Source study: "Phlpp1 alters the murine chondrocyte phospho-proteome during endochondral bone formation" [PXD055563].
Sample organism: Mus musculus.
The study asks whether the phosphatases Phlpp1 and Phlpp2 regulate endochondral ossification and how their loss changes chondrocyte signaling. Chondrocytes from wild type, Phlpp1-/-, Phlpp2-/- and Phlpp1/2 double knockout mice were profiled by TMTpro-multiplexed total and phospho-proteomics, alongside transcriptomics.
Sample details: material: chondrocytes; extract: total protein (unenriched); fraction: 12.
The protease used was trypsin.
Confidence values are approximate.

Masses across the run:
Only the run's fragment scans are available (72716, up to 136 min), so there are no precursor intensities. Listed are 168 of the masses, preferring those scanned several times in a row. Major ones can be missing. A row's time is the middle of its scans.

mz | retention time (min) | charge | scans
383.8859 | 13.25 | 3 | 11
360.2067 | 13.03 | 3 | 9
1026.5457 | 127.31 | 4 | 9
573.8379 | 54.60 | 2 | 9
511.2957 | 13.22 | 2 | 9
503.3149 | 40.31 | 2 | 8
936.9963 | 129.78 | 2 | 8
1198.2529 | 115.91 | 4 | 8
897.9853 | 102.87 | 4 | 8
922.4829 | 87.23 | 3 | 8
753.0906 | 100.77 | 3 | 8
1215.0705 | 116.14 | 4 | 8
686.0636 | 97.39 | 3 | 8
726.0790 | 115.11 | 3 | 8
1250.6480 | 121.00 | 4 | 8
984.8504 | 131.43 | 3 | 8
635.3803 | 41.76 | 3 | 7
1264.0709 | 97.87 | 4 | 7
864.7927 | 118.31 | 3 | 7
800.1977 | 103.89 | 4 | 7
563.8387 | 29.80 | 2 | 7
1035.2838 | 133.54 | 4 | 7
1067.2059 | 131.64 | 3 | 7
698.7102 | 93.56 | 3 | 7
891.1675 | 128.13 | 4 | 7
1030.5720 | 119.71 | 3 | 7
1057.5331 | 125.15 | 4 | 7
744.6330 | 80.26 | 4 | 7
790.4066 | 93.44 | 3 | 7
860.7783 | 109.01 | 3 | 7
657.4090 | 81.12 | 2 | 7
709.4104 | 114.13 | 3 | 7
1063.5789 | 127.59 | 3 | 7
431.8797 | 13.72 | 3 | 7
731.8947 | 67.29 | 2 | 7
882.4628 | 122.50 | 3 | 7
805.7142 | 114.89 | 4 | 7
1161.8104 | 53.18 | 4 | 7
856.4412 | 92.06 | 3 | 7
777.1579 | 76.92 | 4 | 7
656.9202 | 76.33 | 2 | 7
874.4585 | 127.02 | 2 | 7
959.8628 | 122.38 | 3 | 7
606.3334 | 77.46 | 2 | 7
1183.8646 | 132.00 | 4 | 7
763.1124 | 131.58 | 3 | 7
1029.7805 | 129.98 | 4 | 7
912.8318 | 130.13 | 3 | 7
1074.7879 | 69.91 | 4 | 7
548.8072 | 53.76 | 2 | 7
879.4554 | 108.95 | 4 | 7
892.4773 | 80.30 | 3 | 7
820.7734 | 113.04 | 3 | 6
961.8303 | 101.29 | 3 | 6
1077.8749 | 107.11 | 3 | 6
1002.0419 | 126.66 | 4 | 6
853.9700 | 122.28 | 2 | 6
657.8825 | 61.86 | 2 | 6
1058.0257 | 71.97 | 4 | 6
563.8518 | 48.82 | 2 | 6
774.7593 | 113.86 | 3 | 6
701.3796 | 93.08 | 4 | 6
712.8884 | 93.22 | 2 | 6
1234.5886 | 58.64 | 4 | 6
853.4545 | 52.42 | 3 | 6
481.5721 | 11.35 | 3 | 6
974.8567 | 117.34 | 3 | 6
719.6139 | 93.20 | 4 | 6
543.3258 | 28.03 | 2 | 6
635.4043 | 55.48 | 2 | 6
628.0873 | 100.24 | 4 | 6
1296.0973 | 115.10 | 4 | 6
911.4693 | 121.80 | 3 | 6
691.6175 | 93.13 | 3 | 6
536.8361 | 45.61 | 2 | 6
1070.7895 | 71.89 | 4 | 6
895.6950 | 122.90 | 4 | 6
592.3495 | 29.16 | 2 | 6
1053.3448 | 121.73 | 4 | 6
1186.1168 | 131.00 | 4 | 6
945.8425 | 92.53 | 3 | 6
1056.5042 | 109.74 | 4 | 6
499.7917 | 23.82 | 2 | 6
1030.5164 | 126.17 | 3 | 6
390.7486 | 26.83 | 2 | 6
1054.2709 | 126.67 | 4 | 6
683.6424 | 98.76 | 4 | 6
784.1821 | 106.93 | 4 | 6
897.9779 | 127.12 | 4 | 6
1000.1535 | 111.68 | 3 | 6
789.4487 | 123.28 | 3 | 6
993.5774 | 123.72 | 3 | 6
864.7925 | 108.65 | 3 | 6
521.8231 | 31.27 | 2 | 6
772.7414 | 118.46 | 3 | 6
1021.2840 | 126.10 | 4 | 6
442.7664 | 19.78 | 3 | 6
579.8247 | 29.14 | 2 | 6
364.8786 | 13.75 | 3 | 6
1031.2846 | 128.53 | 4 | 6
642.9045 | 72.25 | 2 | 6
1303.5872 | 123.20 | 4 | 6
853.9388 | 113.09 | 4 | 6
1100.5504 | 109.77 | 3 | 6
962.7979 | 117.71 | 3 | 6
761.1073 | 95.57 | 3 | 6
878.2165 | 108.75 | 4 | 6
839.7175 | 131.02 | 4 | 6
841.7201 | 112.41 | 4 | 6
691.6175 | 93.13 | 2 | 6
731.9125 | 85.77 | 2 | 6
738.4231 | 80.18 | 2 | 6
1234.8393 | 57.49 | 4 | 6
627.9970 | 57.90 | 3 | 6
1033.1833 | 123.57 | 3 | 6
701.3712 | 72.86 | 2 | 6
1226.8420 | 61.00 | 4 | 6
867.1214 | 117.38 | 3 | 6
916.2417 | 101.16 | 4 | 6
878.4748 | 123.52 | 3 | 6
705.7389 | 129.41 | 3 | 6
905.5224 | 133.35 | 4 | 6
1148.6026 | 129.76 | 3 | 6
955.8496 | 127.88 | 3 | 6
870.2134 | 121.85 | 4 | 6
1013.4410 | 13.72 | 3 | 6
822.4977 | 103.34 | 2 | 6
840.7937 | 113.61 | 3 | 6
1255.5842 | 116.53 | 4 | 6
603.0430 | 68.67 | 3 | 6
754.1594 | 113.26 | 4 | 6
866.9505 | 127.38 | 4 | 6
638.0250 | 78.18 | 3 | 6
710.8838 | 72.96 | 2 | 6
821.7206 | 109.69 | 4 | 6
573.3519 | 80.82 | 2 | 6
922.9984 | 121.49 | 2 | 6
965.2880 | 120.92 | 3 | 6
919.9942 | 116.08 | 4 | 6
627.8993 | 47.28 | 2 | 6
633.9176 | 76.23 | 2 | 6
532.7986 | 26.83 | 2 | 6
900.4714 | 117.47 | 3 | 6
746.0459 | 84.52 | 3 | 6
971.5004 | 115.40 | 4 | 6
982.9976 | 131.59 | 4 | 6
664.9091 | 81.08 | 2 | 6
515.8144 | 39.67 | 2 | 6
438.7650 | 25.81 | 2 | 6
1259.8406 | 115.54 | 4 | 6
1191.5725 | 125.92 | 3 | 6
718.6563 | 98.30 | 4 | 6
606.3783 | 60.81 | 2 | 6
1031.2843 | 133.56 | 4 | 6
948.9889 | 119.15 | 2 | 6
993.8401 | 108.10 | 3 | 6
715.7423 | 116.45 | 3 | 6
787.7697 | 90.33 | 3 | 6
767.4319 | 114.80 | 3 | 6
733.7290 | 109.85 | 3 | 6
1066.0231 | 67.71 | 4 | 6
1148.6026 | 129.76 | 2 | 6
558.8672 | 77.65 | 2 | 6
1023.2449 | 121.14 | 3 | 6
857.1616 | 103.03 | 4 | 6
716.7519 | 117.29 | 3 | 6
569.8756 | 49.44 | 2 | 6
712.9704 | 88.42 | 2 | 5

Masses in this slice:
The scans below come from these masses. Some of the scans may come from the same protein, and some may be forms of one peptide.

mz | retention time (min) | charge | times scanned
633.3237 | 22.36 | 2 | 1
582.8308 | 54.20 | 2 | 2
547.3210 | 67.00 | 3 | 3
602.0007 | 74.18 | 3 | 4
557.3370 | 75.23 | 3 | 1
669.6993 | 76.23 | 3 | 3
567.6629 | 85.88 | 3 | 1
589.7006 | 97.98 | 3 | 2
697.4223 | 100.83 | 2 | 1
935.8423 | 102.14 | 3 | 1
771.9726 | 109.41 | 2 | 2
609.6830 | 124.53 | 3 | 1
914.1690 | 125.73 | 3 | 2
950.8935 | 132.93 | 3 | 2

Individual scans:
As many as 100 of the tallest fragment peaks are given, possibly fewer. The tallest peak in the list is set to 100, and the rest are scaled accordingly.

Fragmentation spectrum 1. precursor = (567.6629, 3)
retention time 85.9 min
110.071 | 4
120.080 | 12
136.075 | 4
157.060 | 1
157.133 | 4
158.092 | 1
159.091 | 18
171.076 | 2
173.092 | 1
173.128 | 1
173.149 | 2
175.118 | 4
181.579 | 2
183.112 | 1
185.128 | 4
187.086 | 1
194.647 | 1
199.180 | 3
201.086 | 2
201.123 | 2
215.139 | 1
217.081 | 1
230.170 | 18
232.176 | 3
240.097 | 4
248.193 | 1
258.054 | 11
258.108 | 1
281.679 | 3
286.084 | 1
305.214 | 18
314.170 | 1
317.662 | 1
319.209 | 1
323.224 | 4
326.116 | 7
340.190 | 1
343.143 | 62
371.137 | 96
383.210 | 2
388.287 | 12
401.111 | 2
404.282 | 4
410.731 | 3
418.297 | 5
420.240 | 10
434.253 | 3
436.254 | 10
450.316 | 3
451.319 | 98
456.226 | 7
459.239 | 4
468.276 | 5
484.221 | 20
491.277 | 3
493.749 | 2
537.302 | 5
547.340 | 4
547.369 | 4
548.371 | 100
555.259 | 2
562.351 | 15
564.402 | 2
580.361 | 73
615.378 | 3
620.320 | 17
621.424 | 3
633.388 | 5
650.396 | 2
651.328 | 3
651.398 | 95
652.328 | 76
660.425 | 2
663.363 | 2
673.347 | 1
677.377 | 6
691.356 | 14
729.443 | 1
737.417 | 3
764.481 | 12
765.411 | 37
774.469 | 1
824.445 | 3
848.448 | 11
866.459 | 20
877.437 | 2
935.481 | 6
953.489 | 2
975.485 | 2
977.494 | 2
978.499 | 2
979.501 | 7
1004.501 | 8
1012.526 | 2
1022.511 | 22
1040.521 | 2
Assigned peaks: y1 +K(tmtpro) = 451.319, y2 +P = 548.371, b1 +(tmtpro)-M = 436.254, b2 +T = 537.302, b3 +D = 652.328, b4 +L = 765.411, b5 +T = 866.459, b6 +S = 953.489, b7 +S = 1040.521, b5-H2O = 848.448, b6-H2O = 935.481, b7-H2O = 1022.511, a4 = 737.417, a7 = 1012.526, cleaved tag = 305.214
Leading candidate: (tmtpro)-MTDLTSSIPK(tmtpro)
Match probability: 99%
Protein: Translation initiation factor eIF2B subunit gamma (Eif2b3, B1AUN2)

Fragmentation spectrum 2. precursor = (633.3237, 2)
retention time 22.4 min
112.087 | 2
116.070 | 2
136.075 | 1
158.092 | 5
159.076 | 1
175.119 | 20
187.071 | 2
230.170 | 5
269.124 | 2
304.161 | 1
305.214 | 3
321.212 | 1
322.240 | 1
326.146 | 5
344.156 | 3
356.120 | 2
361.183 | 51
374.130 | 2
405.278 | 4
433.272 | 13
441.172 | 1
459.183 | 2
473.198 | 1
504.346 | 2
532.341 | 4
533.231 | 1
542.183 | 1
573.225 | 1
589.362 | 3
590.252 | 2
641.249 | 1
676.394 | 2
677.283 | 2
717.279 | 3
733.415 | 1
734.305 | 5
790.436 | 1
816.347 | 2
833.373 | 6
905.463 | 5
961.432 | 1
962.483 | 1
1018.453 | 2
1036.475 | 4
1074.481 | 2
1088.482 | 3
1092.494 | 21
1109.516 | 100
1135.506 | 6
Assigned peaks: y1 +R = 175.119, y2 +E = 304.161, y3 +G = 361.183, y5 +GD = 533.231, y6 +G = 590.252, y7 +S = 677.283, y8 +G = 734.305, y9 +V = 833.373, b1 +(tmtpro)-Q = 433.272, b2 +V = 532.341, b3 +G = 589.362, b4 +S = 676.394, b5 +G = 733.415, b6 +G = 790.436, b7 +D = 905.463, b8 +G = 962.483, y1-NH3 = 158.092, y3-NH3 = 344.156, y4-NH3 = 459.183, y6-NH3 = 573.225, y8-NH3 = 717.279, y9-NH3 = 816.347, a1 = 405.278, a2 = 504.346, int. GE-CO = 159.076, int. GE = 187.071, immonium R-NH3 = 112.087, cleaved tag = 305.214
Leading candidate: (tmtpro)-QVGSGGDGER
Match probability: 99%
Protein: Acyl-CoA-binding domain-containing protein 5 (Acbd5, Q5XG73)

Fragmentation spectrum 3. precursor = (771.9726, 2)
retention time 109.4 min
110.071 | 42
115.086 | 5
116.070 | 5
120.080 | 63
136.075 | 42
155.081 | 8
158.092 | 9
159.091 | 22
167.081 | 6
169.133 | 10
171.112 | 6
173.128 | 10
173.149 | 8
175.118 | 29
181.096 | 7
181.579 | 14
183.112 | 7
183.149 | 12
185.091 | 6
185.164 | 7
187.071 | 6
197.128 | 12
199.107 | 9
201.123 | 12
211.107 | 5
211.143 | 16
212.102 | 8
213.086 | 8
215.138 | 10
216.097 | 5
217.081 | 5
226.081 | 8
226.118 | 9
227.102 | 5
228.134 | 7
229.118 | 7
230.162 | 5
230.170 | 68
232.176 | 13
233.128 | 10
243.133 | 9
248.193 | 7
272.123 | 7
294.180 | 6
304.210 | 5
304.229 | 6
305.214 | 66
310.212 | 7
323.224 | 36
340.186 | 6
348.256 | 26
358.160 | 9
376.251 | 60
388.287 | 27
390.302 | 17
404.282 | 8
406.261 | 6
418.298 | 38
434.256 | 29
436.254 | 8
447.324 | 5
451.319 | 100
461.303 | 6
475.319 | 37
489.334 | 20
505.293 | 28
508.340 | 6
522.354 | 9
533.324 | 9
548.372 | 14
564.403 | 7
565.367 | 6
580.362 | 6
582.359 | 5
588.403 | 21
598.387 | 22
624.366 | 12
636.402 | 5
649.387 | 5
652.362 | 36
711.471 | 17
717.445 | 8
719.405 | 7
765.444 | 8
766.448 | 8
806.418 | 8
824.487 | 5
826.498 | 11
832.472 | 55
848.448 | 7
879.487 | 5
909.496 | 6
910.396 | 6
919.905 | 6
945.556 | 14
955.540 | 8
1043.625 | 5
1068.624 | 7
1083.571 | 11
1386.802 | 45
Assigned peaks: y1 +K(tmtpro) = 451.319, y2 +F = 598.387, y3 +I = 711.471, y4 +D = 826.498, y5 +E = 955.540, y6 +L = 1068.624, b1 +(tmtpro)-A = 376.251, b2 +V = 475.319, b3 +L = 588.403, b4 +E = 717.445, b5 +D = 832.472, b6 +I = 945.556, a1 = 348.256, a2 = 447.324, int. LED = 358.160, immonium F = 120.080, cleaved tag = 305.214
Leading candidate: (tmtpro)-AVLEDIFK(tmtpro)
Match probability: 99%
Protein: Peptidyl-prolyl cis-trans isomerase FKBP7 (Fkbp7, O54998)

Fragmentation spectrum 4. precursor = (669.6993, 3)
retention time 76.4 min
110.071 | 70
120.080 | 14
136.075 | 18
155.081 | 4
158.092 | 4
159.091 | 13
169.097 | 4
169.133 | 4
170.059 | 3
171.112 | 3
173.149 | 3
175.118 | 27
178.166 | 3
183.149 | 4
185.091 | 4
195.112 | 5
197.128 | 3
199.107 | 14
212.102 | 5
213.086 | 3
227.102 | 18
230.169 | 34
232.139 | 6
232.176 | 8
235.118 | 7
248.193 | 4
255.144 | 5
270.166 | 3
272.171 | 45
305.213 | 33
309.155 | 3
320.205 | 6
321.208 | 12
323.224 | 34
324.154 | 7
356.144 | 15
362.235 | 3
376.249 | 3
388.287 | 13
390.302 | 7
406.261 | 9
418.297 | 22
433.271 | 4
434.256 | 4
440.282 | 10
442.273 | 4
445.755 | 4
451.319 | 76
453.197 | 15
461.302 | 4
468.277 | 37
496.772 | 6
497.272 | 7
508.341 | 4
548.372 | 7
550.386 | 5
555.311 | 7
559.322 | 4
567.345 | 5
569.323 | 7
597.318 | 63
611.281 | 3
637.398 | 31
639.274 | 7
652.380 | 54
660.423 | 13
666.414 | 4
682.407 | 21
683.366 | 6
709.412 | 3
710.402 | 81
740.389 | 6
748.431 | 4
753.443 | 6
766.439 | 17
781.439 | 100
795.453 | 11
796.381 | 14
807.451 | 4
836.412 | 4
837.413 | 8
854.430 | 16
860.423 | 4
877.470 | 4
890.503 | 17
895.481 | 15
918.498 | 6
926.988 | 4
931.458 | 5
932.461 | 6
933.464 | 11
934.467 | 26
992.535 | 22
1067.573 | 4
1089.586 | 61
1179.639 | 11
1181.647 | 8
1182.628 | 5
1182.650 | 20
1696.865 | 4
Assigned peaks: y1 +K(tmtpro) = 451.319, y2 +W = 637.398, y3 +E = 766.439, y4 +E = 895.481, y5 +P = 992.535, y5²⁺ = 496.772, y6 +P = 1089.586, b1 +(tmtpro)-Y = 468.277, b2 +E = 597.318, b3 +L = 710.402, b4 +A = 781.439, b5 +H = 918.498, y3-H2O = 748.431, y4-H2O = 877.470, a1 = 440.282, a2 = 569.323, a3 = 682.407, a4 = 753.443, a5 = 890.503, int. PP = 195.112, int. PE-CO = 199.107, int. PE = 227.102, int. HP = 235.118, int. PPE = 324.154, int. PEE = 356.144, int. PPEE = 453.197, int. PPEEW = 639.274, immonium H = 110.071, immonium Y = 136.075, immonium W = 159.091, cleaved tag = 305.213, y5²⁺ 13C = 497.272
Leading candidate: (tmtpro)-YELAHPPEEWK(tmtpro)
Match probability: 99%
Protein: Focal adhesion kinase 1 (Ptk2, P34152)

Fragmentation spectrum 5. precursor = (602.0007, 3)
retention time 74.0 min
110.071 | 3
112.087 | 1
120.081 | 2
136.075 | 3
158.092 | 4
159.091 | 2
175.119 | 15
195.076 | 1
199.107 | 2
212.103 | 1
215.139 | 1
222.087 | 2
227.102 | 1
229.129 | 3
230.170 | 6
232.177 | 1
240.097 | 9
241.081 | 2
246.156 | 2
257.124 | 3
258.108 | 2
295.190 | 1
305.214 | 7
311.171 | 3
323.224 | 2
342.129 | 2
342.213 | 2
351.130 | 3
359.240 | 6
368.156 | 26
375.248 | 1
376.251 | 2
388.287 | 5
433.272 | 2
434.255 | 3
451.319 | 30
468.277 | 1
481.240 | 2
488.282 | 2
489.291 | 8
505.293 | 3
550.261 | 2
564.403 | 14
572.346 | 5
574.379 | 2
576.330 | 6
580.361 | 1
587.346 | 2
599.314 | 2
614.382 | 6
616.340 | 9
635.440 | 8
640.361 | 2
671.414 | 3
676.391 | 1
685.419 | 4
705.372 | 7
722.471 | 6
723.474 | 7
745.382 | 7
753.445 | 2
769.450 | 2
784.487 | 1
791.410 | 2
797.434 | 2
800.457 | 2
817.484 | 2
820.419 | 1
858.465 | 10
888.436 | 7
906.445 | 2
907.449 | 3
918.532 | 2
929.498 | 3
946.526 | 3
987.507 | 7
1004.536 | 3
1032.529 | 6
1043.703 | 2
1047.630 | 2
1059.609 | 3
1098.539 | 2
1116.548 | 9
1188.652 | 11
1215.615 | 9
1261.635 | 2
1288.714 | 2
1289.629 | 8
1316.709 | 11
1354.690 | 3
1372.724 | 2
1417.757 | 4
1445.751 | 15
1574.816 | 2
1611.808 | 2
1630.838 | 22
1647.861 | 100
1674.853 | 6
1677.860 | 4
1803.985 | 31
Assigned peaks: y1 +R = 175.119, y2 +A = 246.156, y3 +L = 359.240, y4 +E = 488.282, y5 +Q = 616.340, y6 +E = 745.382, y7 +L = 858.465, y8 +E = 987.507, y9 +E = 1116.548, y10 +V = 1215.615, b1 +(tmtpro)-Q = 433.272, b2²⁺ +R = 295.190, b4 +VE = 817.484, b5 +E = 946.526, b6 +L = 1059.609, b7 +E = 1188.652, b8 +Q = 1316.709, b9 +E = 1445.751, y1-NH3 = 158.092, y2-NH3 = 229.129, y3-NH3 = 342.213, y5-NH3 = 599.314, y9-H2O = 1098.539, y9-NH3²⁺ = 550.261, y11-NH3 = 1354.690, b2-NH3 = 572.346, b3-NH3 = 671.414, b4-NH3 = 800.457, b5-NH3 = 929.498, a5 = 918.532, a8 = 1288.714, a9 = 1417.757, prec = 1803.985, immonium R-NH3 = 112.087, cleaved tag = 305.214
Leading candidate: (tmtpro)-QRVEELEQELAR
Match probability: 99%
Protein: Ubiquitin-like modifier-activating enzyme 5 (Uba5, Q8VE47)
Apparently also in the isolation window: (tmtpro)-EAAENSLVAYK(tmtpro)/3 at m/z 601.68, with y1 = 451.319, b2 = 505.293, b3 = 576.330, y2 = 614.382, y3 = 685.419, b4 = 705.372, y4 = 784.487, b6 = 906.445

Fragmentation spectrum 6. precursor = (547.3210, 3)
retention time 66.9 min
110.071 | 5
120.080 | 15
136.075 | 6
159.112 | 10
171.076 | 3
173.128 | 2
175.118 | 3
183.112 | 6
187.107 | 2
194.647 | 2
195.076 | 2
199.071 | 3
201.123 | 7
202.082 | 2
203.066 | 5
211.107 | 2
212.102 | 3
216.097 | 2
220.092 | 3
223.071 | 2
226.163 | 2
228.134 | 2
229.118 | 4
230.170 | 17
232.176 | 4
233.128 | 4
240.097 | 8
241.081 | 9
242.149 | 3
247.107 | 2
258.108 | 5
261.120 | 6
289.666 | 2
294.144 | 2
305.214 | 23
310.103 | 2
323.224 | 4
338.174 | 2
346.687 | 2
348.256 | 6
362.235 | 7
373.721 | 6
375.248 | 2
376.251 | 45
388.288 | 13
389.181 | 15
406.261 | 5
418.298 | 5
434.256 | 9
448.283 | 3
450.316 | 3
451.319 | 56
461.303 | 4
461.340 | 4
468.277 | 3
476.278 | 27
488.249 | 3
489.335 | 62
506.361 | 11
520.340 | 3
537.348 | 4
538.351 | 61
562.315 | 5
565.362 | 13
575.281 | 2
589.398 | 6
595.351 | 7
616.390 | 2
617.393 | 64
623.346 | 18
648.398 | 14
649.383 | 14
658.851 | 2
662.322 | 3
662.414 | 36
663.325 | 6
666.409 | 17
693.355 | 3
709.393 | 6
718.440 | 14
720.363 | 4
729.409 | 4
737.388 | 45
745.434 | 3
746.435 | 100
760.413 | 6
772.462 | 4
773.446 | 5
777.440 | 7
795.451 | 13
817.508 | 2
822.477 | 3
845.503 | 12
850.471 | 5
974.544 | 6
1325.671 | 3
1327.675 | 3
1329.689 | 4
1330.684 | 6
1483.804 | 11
Assigned peaks: y1 +K(tmtpro) = 451.319, y1²⁺ = 226.163, y2 +S = 538.351, y3 +Q = 666.409, y4 +E = 795.451, b1 +(tmtpro)-A = 376.251, b2 +L = 489.335, b3 +Q = 617.393, b4 +E = 746.435, b5 +V = 845.503, b6 +E = 974.544, y2-H2O = 520.340, y3-H2O = 648.398, y3-NH3 = 649.383, y4-H2O = 777.440, b4-NH3 = 729.409, a1 = 348.256, a2 = 461.340, a3 = 589.398, a4 = 718.440, a5 = 817.508, int. EV-CO = 201.123, int. EV-H2O = 211.107, int. QS = 216.097, int. EV = 229.118, int. QE-H2O = 240.097, int. LQ = 242.149, int. QE = 258.108, cleaved tag = 305.214
Leading candidate: (tmtpro)-ALQEVEQSK(tmtpro)
Match probability: 99%
Protein: E3 ubiquitin-protein ligase TRIM47 (Trim47, Q8C0E3)

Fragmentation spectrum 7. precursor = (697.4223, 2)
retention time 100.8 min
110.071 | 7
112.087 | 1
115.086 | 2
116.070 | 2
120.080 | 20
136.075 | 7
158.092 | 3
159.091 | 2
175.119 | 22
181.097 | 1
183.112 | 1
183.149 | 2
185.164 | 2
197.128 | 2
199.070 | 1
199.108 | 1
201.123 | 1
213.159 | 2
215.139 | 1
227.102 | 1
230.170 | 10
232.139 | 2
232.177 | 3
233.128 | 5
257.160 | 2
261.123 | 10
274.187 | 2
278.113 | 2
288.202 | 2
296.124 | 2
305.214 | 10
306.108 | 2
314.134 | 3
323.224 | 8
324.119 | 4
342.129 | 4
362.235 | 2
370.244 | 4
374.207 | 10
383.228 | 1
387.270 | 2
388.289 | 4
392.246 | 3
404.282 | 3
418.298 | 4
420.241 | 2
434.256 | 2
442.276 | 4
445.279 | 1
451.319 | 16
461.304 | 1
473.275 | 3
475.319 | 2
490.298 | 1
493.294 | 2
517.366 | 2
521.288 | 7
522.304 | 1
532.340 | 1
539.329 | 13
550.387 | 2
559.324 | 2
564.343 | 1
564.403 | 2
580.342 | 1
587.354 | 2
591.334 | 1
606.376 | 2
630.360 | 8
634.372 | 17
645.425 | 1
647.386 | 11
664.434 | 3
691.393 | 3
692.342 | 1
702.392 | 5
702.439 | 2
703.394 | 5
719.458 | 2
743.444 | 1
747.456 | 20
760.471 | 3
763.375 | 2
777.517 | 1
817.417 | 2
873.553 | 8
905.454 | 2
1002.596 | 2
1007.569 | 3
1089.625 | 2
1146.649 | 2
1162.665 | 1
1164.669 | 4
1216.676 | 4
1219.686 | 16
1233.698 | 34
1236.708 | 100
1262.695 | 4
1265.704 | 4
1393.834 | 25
Assigned peaks: y1 +R = 175.119, y2 +V = 274.187, y3 +L = 387.270, y5 +PY = 647.386, y6 +I = 760.471, y7 +L = 873.553, y8 +E = 1002.596, b1 +(tmtpro)-S = 392.246, b2 +E = 521.288, b3 +L = 634.372, b4 +I = 747.456, b6 +PY = 1007.569, y1-NH3 = 158.092, y2-NH3 = 257.160, y3-NH3 = 370.244, y5-NH3 = 630.360, y6-NH3 = 743.444, a2 = 493.294, a3 = 606.376, a4 = 719.458, prec = 1393.834, int. IPY = 374.207, int. PYLV = 473.275, immonium R-NH3 = 112.087, immonium Y = 136.075, cleaved tag = 305.214
Leading candidate: (tmtpro)-SELIPYLVR
Match probability: 99%
Protein: Translation initiation factor eIF2B subunit gamma (Eif2b3, B1AUN2)

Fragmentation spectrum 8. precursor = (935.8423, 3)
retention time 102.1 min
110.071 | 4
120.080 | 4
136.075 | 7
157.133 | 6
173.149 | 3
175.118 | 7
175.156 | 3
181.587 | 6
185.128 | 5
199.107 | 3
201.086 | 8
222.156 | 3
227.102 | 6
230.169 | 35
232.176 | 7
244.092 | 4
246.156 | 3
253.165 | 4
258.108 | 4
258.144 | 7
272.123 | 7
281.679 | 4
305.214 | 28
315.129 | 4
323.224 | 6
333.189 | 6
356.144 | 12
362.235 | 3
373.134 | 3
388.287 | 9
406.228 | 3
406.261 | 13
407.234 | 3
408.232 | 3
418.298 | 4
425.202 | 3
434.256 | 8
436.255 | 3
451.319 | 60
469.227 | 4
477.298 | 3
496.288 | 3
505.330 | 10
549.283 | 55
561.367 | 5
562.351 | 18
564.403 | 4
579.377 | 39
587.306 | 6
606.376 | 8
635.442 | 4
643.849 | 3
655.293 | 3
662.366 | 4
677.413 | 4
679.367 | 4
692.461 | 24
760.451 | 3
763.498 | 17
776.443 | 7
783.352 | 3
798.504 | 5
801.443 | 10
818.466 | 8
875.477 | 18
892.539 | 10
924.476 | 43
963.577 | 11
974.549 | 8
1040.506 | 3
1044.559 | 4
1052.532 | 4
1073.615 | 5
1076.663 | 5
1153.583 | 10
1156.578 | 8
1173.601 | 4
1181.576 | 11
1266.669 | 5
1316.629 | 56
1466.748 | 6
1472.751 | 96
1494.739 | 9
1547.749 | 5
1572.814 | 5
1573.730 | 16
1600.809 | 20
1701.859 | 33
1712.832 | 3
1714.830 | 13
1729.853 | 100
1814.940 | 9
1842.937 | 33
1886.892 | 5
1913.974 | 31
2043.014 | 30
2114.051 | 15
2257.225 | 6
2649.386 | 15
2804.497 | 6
Assigned peaks: y1 +K(tmtpro) = 451.319, y2 +Q = 579.377, y3 +I = 692.461, y4 +A = 763.498, y5 +E = 892.539, y6 +A = 963.577, y7 +L = 1076.663, y17 = 2257.225, b1 +(tmtpro)-E = 434.256, b2 +D = 549.283, b3 +I = 662.366, b4 +R = 818.466, b6 +PE = 1044.559, b7 +E = 1173.601, b7²⁺ = 587.306, b8²⁺ +I = 643.849, b9²⁺ +A = 679.367, b10 +D = 1472.751, b11 +Q = 1600.809, b12 +E = 1729.853, b13 +L = 1842.937, b14 +A = 1913.974, b15 +E = 2043.014, b16 +A = 2114.051, y2-H2O = 561.367, y2-NH3 = 562.351, y2-NH3²⁺ = 281.679, b4-NH3 = 801.443, b7-NH3 = 1156.578, b12-NH3 = 1712.832, a1 = 406.261, a11 = 1572.814, a12 = 1701.859, a13 = 1814.940, int. IA-CO = 157.133, int. IA = 185.128, int. PE-CO = 199.107, int. AE = 201.086, int. PE = 227.102, int. DQ = 244.092, int. QE = 258.108, int. AEA = 272.123, int. ADQ = 315.129, int. PEE = 356.144, int. DQE = 373.134, int. PEEI = 469.227, int. IRPE = 496.288, int. PEEIAD = 655.293, cleaved tag = 305.214
Leading candidate: (tmtpro)-EDIRPEEIADQELAEAIQK(tmtpro)
Match probability: 99%
Protein: Protein DDI1 homolog 2 (Ddi2, A2ADY9)

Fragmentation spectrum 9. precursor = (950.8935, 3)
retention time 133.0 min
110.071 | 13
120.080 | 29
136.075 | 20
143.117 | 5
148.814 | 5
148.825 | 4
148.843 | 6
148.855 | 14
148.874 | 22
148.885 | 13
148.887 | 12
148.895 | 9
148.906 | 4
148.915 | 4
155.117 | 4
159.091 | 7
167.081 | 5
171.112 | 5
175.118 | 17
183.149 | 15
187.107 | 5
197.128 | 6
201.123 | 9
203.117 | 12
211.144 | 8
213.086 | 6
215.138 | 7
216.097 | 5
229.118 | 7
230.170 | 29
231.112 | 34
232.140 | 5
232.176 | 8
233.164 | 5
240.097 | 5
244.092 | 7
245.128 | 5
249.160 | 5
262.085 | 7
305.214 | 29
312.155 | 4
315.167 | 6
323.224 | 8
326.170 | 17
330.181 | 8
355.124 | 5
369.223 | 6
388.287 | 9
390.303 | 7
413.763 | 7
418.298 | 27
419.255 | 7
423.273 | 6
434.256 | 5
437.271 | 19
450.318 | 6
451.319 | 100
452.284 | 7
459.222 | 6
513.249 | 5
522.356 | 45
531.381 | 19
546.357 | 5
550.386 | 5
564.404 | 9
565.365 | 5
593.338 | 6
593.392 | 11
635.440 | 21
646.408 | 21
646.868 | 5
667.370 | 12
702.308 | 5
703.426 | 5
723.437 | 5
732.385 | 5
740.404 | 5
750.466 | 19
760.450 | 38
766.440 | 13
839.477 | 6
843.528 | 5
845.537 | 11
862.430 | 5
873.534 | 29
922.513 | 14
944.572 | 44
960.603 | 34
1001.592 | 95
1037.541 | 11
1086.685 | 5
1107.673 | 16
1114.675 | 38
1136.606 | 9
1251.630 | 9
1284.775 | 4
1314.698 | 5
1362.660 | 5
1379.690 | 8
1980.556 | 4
Assigned peaks: y1 +K(tmtpro) = 451.319, y2 +A = 522.356, y3 +L = 635.440, y4 +D = 750.466, y6 +PI = 960.603, y7 +F = 1107.673, b1 +(tmtpro)-L = 418.298, b2 +I = 531.381, b3 +N(deam) = 646.408, b4 +G = 703.426, b5 +G = 760.450, b6 +I = 873.534, b7 +A = 944.572, b8 +G = 1001.592, b9 +L = 1114.675, b11 +IG = 1284.775, y5-H2O = 845.537, y5-H2O²⁺ = 423.273, a1 = 390.303, a9 = 1086.685, int. GI-CO = 143.117, int. GI = 171.112, int. PI-CO = 183.149, int. VT = 201.123, int. PI = 211.144, int. IN(deam) = 229.118, int. FP = 245.128, int. TC(cam) = 262.085, int. PID = 326.170, immonium F = 120.080, cleaved tag = 305.214
Leading candidate: (tmtpro)-LIN(deam)GGIAGLIGVTC(cam)VFPIDLAK(tmtpro)
Match probability: 99%
Protein: Mitochondrial glutamate carrier 1 (Slc25a22, Q9D6M3)

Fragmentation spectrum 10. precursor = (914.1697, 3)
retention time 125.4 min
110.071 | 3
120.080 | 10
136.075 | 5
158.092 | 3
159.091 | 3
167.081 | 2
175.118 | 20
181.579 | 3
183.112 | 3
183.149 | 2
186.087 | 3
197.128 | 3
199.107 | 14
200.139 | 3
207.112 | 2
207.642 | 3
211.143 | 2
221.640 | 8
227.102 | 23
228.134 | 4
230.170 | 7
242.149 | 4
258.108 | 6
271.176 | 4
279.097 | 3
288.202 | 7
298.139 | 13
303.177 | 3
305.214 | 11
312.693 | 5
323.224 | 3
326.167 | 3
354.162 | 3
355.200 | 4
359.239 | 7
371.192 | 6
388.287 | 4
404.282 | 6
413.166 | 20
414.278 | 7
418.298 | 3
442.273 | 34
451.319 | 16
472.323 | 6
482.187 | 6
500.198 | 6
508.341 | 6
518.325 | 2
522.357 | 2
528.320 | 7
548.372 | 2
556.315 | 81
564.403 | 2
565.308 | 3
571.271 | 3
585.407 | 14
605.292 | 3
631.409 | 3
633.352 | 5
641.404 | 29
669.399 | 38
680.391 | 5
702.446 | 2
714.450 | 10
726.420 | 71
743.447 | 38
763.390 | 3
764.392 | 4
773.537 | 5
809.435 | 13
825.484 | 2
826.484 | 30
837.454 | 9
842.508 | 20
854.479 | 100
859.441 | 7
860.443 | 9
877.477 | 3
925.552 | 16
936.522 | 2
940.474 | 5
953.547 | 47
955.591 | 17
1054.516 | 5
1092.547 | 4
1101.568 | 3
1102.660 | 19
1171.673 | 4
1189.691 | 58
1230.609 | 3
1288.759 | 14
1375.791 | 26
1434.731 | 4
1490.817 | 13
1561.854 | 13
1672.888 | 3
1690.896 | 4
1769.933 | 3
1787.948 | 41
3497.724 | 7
Assigned peaks: y1 +R = 175.118, y2 +L = 288.202, y3 +A = 359.239, y4 +L = 472.323, y5 +L = 585.407, y6 +E = 714.450, y7 +Q = 842.508, y8 +L = 955.591, y9 +F = 1102.660, y10 +S = 1189.691, y11 +V = 1288.759, y12 +S = 1375.791, y13 +D = 1490.817, y14 +A = 1561.854, y15 +E = 1690.896, y16 +P = 1787.948, b1 +(tmtpro)-H = 442.273, b1²⁺ = 221.640, b2 +N = 556.315, b3 +L = 669.399, b4 +G = 726.420, b5 +Q = 854.479, b6 +V = 953.547, y1-NH3 = 158.092, y2-NH3 = 271.176, y7-NH3 = 825.484, y10-H2O = 1171.673, y15-H2O = 1672.888, y16-H2O = 1769.933, b4-NH3²⁺ = 355.200, b5-NH3 = 837.454, b6-NH3 = 936.522, b11-H2O = 1434.731, a1 = 414.278, a2 = 528.320, a3 = 641.404, a5 = 826.484, a6 = 925.552, int. GQ = 186.087, int. VP = 197.128, int. PE-CO = 199.107, int. NL-CO = 200.139, int. PE = 227.102, int. NL = 228.134, int. LQ = 242.149, int. QE = 258.108, int. PEA = 298.139, int. LQE = 371.192, int. PEAD = 413.166, int. PEADS = 500.198, immonium H = 110.071, immonium F = 120.080, cleaved tag = 305.214
Leading candidate: (tmtpro)-HNLGQVPEADSVSFLQELLALR
Match probability: 99%
Protein: E3 ubiquitin-protein ligase TRIM47 (Trim47, Q8C0E3)

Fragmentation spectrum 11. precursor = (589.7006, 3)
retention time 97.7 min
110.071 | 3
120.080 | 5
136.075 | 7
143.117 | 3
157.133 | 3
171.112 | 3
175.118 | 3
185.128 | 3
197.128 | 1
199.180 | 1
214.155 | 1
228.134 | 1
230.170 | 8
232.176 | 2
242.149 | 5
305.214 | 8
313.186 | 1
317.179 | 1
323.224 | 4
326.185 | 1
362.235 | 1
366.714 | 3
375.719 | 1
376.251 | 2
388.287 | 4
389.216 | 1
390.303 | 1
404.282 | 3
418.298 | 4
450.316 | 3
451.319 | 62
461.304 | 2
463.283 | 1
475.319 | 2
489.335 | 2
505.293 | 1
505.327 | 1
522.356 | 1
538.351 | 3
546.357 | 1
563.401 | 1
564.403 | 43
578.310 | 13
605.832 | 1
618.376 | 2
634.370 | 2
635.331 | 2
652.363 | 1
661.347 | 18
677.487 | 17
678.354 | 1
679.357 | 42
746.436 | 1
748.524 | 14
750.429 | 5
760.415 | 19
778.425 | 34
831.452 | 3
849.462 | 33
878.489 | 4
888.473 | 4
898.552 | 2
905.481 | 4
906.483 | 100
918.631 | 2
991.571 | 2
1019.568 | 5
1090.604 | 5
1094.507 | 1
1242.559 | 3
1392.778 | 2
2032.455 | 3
Assigned peaks: y1 +K(tmtpro) = 451.319, y2 +I = 564.403, y3 +L = 677.487, y4 +A = 748.524, y6 +GI = 918.631, b1 +(tmtpro)-G = 362.235, b2 +T = 463.283, b3 +D = 578.310, b4 +T = 679.357, b5 +V = 778.425, b6 +A = 849.462, b7 +G = 906.483, b8 +I = 1019.568, b9 +A = 1090.604, b4-H2O = 661.347, b5-H2O = 760.415, b6-H2O = 831.452, b7-H2O = 888.473, a5 = 750.429, a7 = 878.489, a8 = 991.571, int. VA-CO = 143.117, int. IA-CO = 157.133, int. VA = 171.112, int. IA = 185.128, int. VAG = 228.134, int. AGI = 242.149, int. AGIA = 313.186, cleaved tag = 305.214
Leading candidate: (tmtpro)-GTDTVAGIALIK(tmtpro)
Match probability: 99%
Protein: Nicotinamide phosphoribosyltransferase (Nampt, Q99KQ4)

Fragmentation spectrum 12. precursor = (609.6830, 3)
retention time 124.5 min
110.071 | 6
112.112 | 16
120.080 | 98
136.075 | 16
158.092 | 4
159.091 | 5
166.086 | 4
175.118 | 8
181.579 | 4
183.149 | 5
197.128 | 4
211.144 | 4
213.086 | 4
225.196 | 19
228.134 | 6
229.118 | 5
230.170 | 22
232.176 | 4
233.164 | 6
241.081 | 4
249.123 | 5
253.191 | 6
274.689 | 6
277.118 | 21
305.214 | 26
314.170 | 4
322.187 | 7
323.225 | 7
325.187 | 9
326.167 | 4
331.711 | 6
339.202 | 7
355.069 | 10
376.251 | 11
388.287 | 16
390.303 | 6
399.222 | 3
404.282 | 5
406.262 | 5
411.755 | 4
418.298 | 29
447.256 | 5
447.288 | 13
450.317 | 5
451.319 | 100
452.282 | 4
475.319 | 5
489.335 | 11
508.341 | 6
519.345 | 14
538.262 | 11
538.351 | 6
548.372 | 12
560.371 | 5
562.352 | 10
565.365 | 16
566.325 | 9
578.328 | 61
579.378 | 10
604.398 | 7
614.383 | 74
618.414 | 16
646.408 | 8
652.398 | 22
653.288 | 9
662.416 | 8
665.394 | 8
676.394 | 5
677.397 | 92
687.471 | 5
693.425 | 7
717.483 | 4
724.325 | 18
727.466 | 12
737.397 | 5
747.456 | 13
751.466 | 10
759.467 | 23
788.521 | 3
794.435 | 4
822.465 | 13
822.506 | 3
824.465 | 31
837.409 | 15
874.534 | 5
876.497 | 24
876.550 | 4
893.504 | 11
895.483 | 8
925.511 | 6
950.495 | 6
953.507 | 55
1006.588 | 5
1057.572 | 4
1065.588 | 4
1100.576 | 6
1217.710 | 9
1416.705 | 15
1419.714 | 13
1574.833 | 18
Assigned peaks: y1 +K(tmtpro) = 451.319, y2 +Y = 614.383, y3 +L = 727.466, y4 +F = 874.534, b1 +(tmtpro)-A = 376.251, b2 +A = 447.288, b3 +M = 578.328, b4 +V = 677.397, b5 +F = 824.465, b6 +E = 953.507, b7 +F = 1100.576, a6 = 925.511, int. FE-CO = 249.123, int. FE = 277.118, immonium F = 120.080, immonium Y = 136.075, cleaved tag = 305.214
Leading candidate: (tmtpro)-AAMVFEFLYK(tmtpro)
Match probability: 99%
Protein: AP-2 complex subunit mu (Ap2m1, P84091)

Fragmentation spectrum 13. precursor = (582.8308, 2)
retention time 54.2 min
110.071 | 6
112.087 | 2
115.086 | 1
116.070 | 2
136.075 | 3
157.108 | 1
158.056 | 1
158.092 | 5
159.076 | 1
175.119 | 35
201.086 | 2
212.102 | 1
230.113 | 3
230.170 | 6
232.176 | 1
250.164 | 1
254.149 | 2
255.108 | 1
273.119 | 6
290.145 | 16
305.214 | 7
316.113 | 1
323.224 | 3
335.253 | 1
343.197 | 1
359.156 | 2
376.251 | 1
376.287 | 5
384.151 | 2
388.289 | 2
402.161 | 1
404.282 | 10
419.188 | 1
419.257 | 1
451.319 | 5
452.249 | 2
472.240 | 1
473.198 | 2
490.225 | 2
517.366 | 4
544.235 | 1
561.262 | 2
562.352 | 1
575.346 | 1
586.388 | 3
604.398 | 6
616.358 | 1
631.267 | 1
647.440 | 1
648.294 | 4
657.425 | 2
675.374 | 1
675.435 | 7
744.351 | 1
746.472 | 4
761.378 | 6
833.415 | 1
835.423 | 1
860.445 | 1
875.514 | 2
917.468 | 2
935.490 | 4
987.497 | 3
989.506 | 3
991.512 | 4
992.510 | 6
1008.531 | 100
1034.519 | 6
Assigned peaks: y1 +R = 175.119, y2 +D = 290.145, y3 +E = 419.188, y4 +A = 490.225, y5 +A = 561.262, y6 +S = 648.294, y7 +L = 761.378, b1 +(tmtpro)-V = 404.282, b2 +L = 517.366, b3 +S = 604.398, b4 +A = 675.435, b5 +A = 746.472, b6 +E = 875.514, y1-H2O = 157.108, y1-NH3 = 158.092, y2-NH3 = 273.119, y3-NH3 = 402.161, y4-NH3 = 473.198, y5-NH3 = 544.235, y6-NH3 = 631.267, y7-NH3 = 744.351, b3-H2O = 586.388, b4-H2O = 657.425, a1 = 376.287, a4 = 647.440, int. SAA-H2O = 212.102, int. SAA = 230.113, int. AED = 316.113, int. LSAA = 343.197, int. SAAE = 359.156, immonium R-NH3 = 112.087, cleaved tag = 305.214
Leading candidate: (tmtpro)-VLSAAEDR
Match probability: 99%
Protein: E3 ubiquitin-protein ligase TRIM47 (Trim47, Q8C0E3)

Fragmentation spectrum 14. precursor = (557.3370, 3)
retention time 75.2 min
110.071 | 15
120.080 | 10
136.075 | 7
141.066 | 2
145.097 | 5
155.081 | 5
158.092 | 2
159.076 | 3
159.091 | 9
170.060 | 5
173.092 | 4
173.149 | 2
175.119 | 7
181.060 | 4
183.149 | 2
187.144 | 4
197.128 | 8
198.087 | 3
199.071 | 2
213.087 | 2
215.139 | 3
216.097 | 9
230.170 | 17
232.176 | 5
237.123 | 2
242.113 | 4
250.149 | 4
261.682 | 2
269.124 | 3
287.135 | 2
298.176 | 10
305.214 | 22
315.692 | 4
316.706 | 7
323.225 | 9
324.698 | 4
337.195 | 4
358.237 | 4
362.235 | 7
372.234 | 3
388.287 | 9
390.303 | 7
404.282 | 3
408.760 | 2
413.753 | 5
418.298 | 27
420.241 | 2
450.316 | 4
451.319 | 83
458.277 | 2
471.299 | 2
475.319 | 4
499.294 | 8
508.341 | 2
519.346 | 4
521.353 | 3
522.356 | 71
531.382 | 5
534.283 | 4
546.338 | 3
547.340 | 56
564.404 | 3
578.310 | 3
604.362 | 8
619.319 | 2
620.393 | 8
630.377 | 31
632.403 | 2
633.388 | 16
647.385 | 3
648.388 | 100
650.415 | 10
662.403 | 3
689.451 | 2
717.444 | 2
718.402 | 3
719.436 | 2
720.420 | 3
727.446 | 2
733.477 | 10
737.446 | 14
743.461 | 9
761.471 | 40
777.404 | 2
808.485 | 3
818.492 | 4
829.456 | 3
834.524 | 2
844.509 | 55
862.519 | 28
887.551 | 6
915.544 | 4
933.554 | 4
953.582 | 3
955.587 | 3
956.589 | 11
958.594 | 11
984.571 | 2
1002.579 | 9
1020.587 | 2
Assigned peaks: y1 +K(tmtpro) = 451.319, y2 +A = 522.356, y2²⁺ = 261.682, y3 +Q = 650.415, y4 +S = 737.446, y5 +A = 808.485, b1 +(tmtpro)-L = 418.298, b2 +E = 547.340, b3 +T = 648.388, b4 +L = 761.471, b5 +T = 862.519, b6 +A = 933.554, b7 +S = 1020.587, y3-H2O = 632.403, y3-NH3 = 633.388, y4-H2O = 719.436, y4-NH3 = 720.420, b3-H2O = 630.377, b4-H2O = 743.461, b5-H2O = 844.509, b6-H2O = 915.544, b7-H2O = 1002.579, a1 = 390.303, a2 = 519.346, a3 = 620.393, a4 = 733.477, a5 = 834.524, int. AS-H2O = 141.066, int. TA-CO = 145.097, int. TA-H2O = 155.081, int. AS = 159.076, int. TA = 173.092, int. TL-CO = 187.144, int. TL-H2O = 197.128, int. SQ-H2O = 198.087, int. TL = 215.139, int. SQ = 216.097, int. ASQ-H2O = 269.124, int. ASQ = 287.135, cleaved tag = 305.214
Leading candidate: (tmtpro)-LETLTASQAK(tmtpro)
Match probability: 99%
Protein: Acyl-CoA-binding domain-containing protein 5 (Acbd5, Q5XG73)

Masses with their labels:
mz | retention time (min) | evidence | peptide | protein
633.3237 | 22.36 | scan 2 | (tmtpro)-QVGSGGDGER | Acbd5
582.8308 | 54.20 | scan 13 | (tmtpro)-VLSAAEDR | Trim47
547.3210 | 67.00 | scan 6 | (tmtpro)-ALQEVEQSK(tmtpro) | Trim47
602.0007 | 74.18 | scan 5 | (tmtpro)-QRVEELEQELAR | Uba5
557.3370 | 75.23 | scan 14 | (tmtpro)-LETLTASQAK(tmtpro) | Acbd5
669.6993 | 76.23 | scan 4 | (tmtpro)-YELAHPPEEWK(tmtpro) | Ptk2
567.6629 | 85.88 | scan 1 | (tmtpro)-MTDLTSSIPK(tmtpro) | Eif2b3
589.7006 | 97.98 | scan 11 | (tmtpro)-GTDTVAGIALIK(tmtpro) | Nampt
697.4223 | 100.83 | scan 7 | (tmtpro)-SELIPYLVR | Eif2b3
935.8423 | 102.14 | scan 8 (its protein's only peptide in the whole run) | (tmtpro)-EDIRPEEIADQELAEAIQK(tmtpro) | Ddi2 (rests on one peptide)
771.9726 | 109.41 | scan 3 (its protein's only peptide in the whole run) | (tmtpro)-AVLEDIFK(tmtpro) | Fkbp7 (rests on one peptide)
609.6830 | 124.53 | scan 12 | (tmtpro)-AAMVFEFLYK(tmtpro) | Ap2m1
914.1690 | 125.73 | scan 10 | (tmtpro)-HNLGQVPEADSVSFLQELLALR | Trim47
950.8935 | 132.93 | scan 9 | (tmtpro)-LIN(deam)GGIAGLIGVTC(cam)VFPIDLAK(tmtpro) | Slc25a22

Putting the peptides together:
- Scans 1 and 7: 2 peptides of Translation initiation factor eIF2B subunit gamma (Eif2b3, B1AUN2). These scans cover residues 16-25 and 226-234 of its 452 residues.
- Scans 2 and 14: 2 peptides of Acyl-CoA-binding domain-containing protein 5 (Acbd5, Q5XG73). These scans cover residues 402-411 and 447-456 of its 508 residues.
- Scans 6, 10 and 13: 3 peptides of E3 ubiquitin-protein ligase TRIM47 (Trim47, Q8C0E3). These scans cover residues 226-242 and 323-344 of its 641 residues.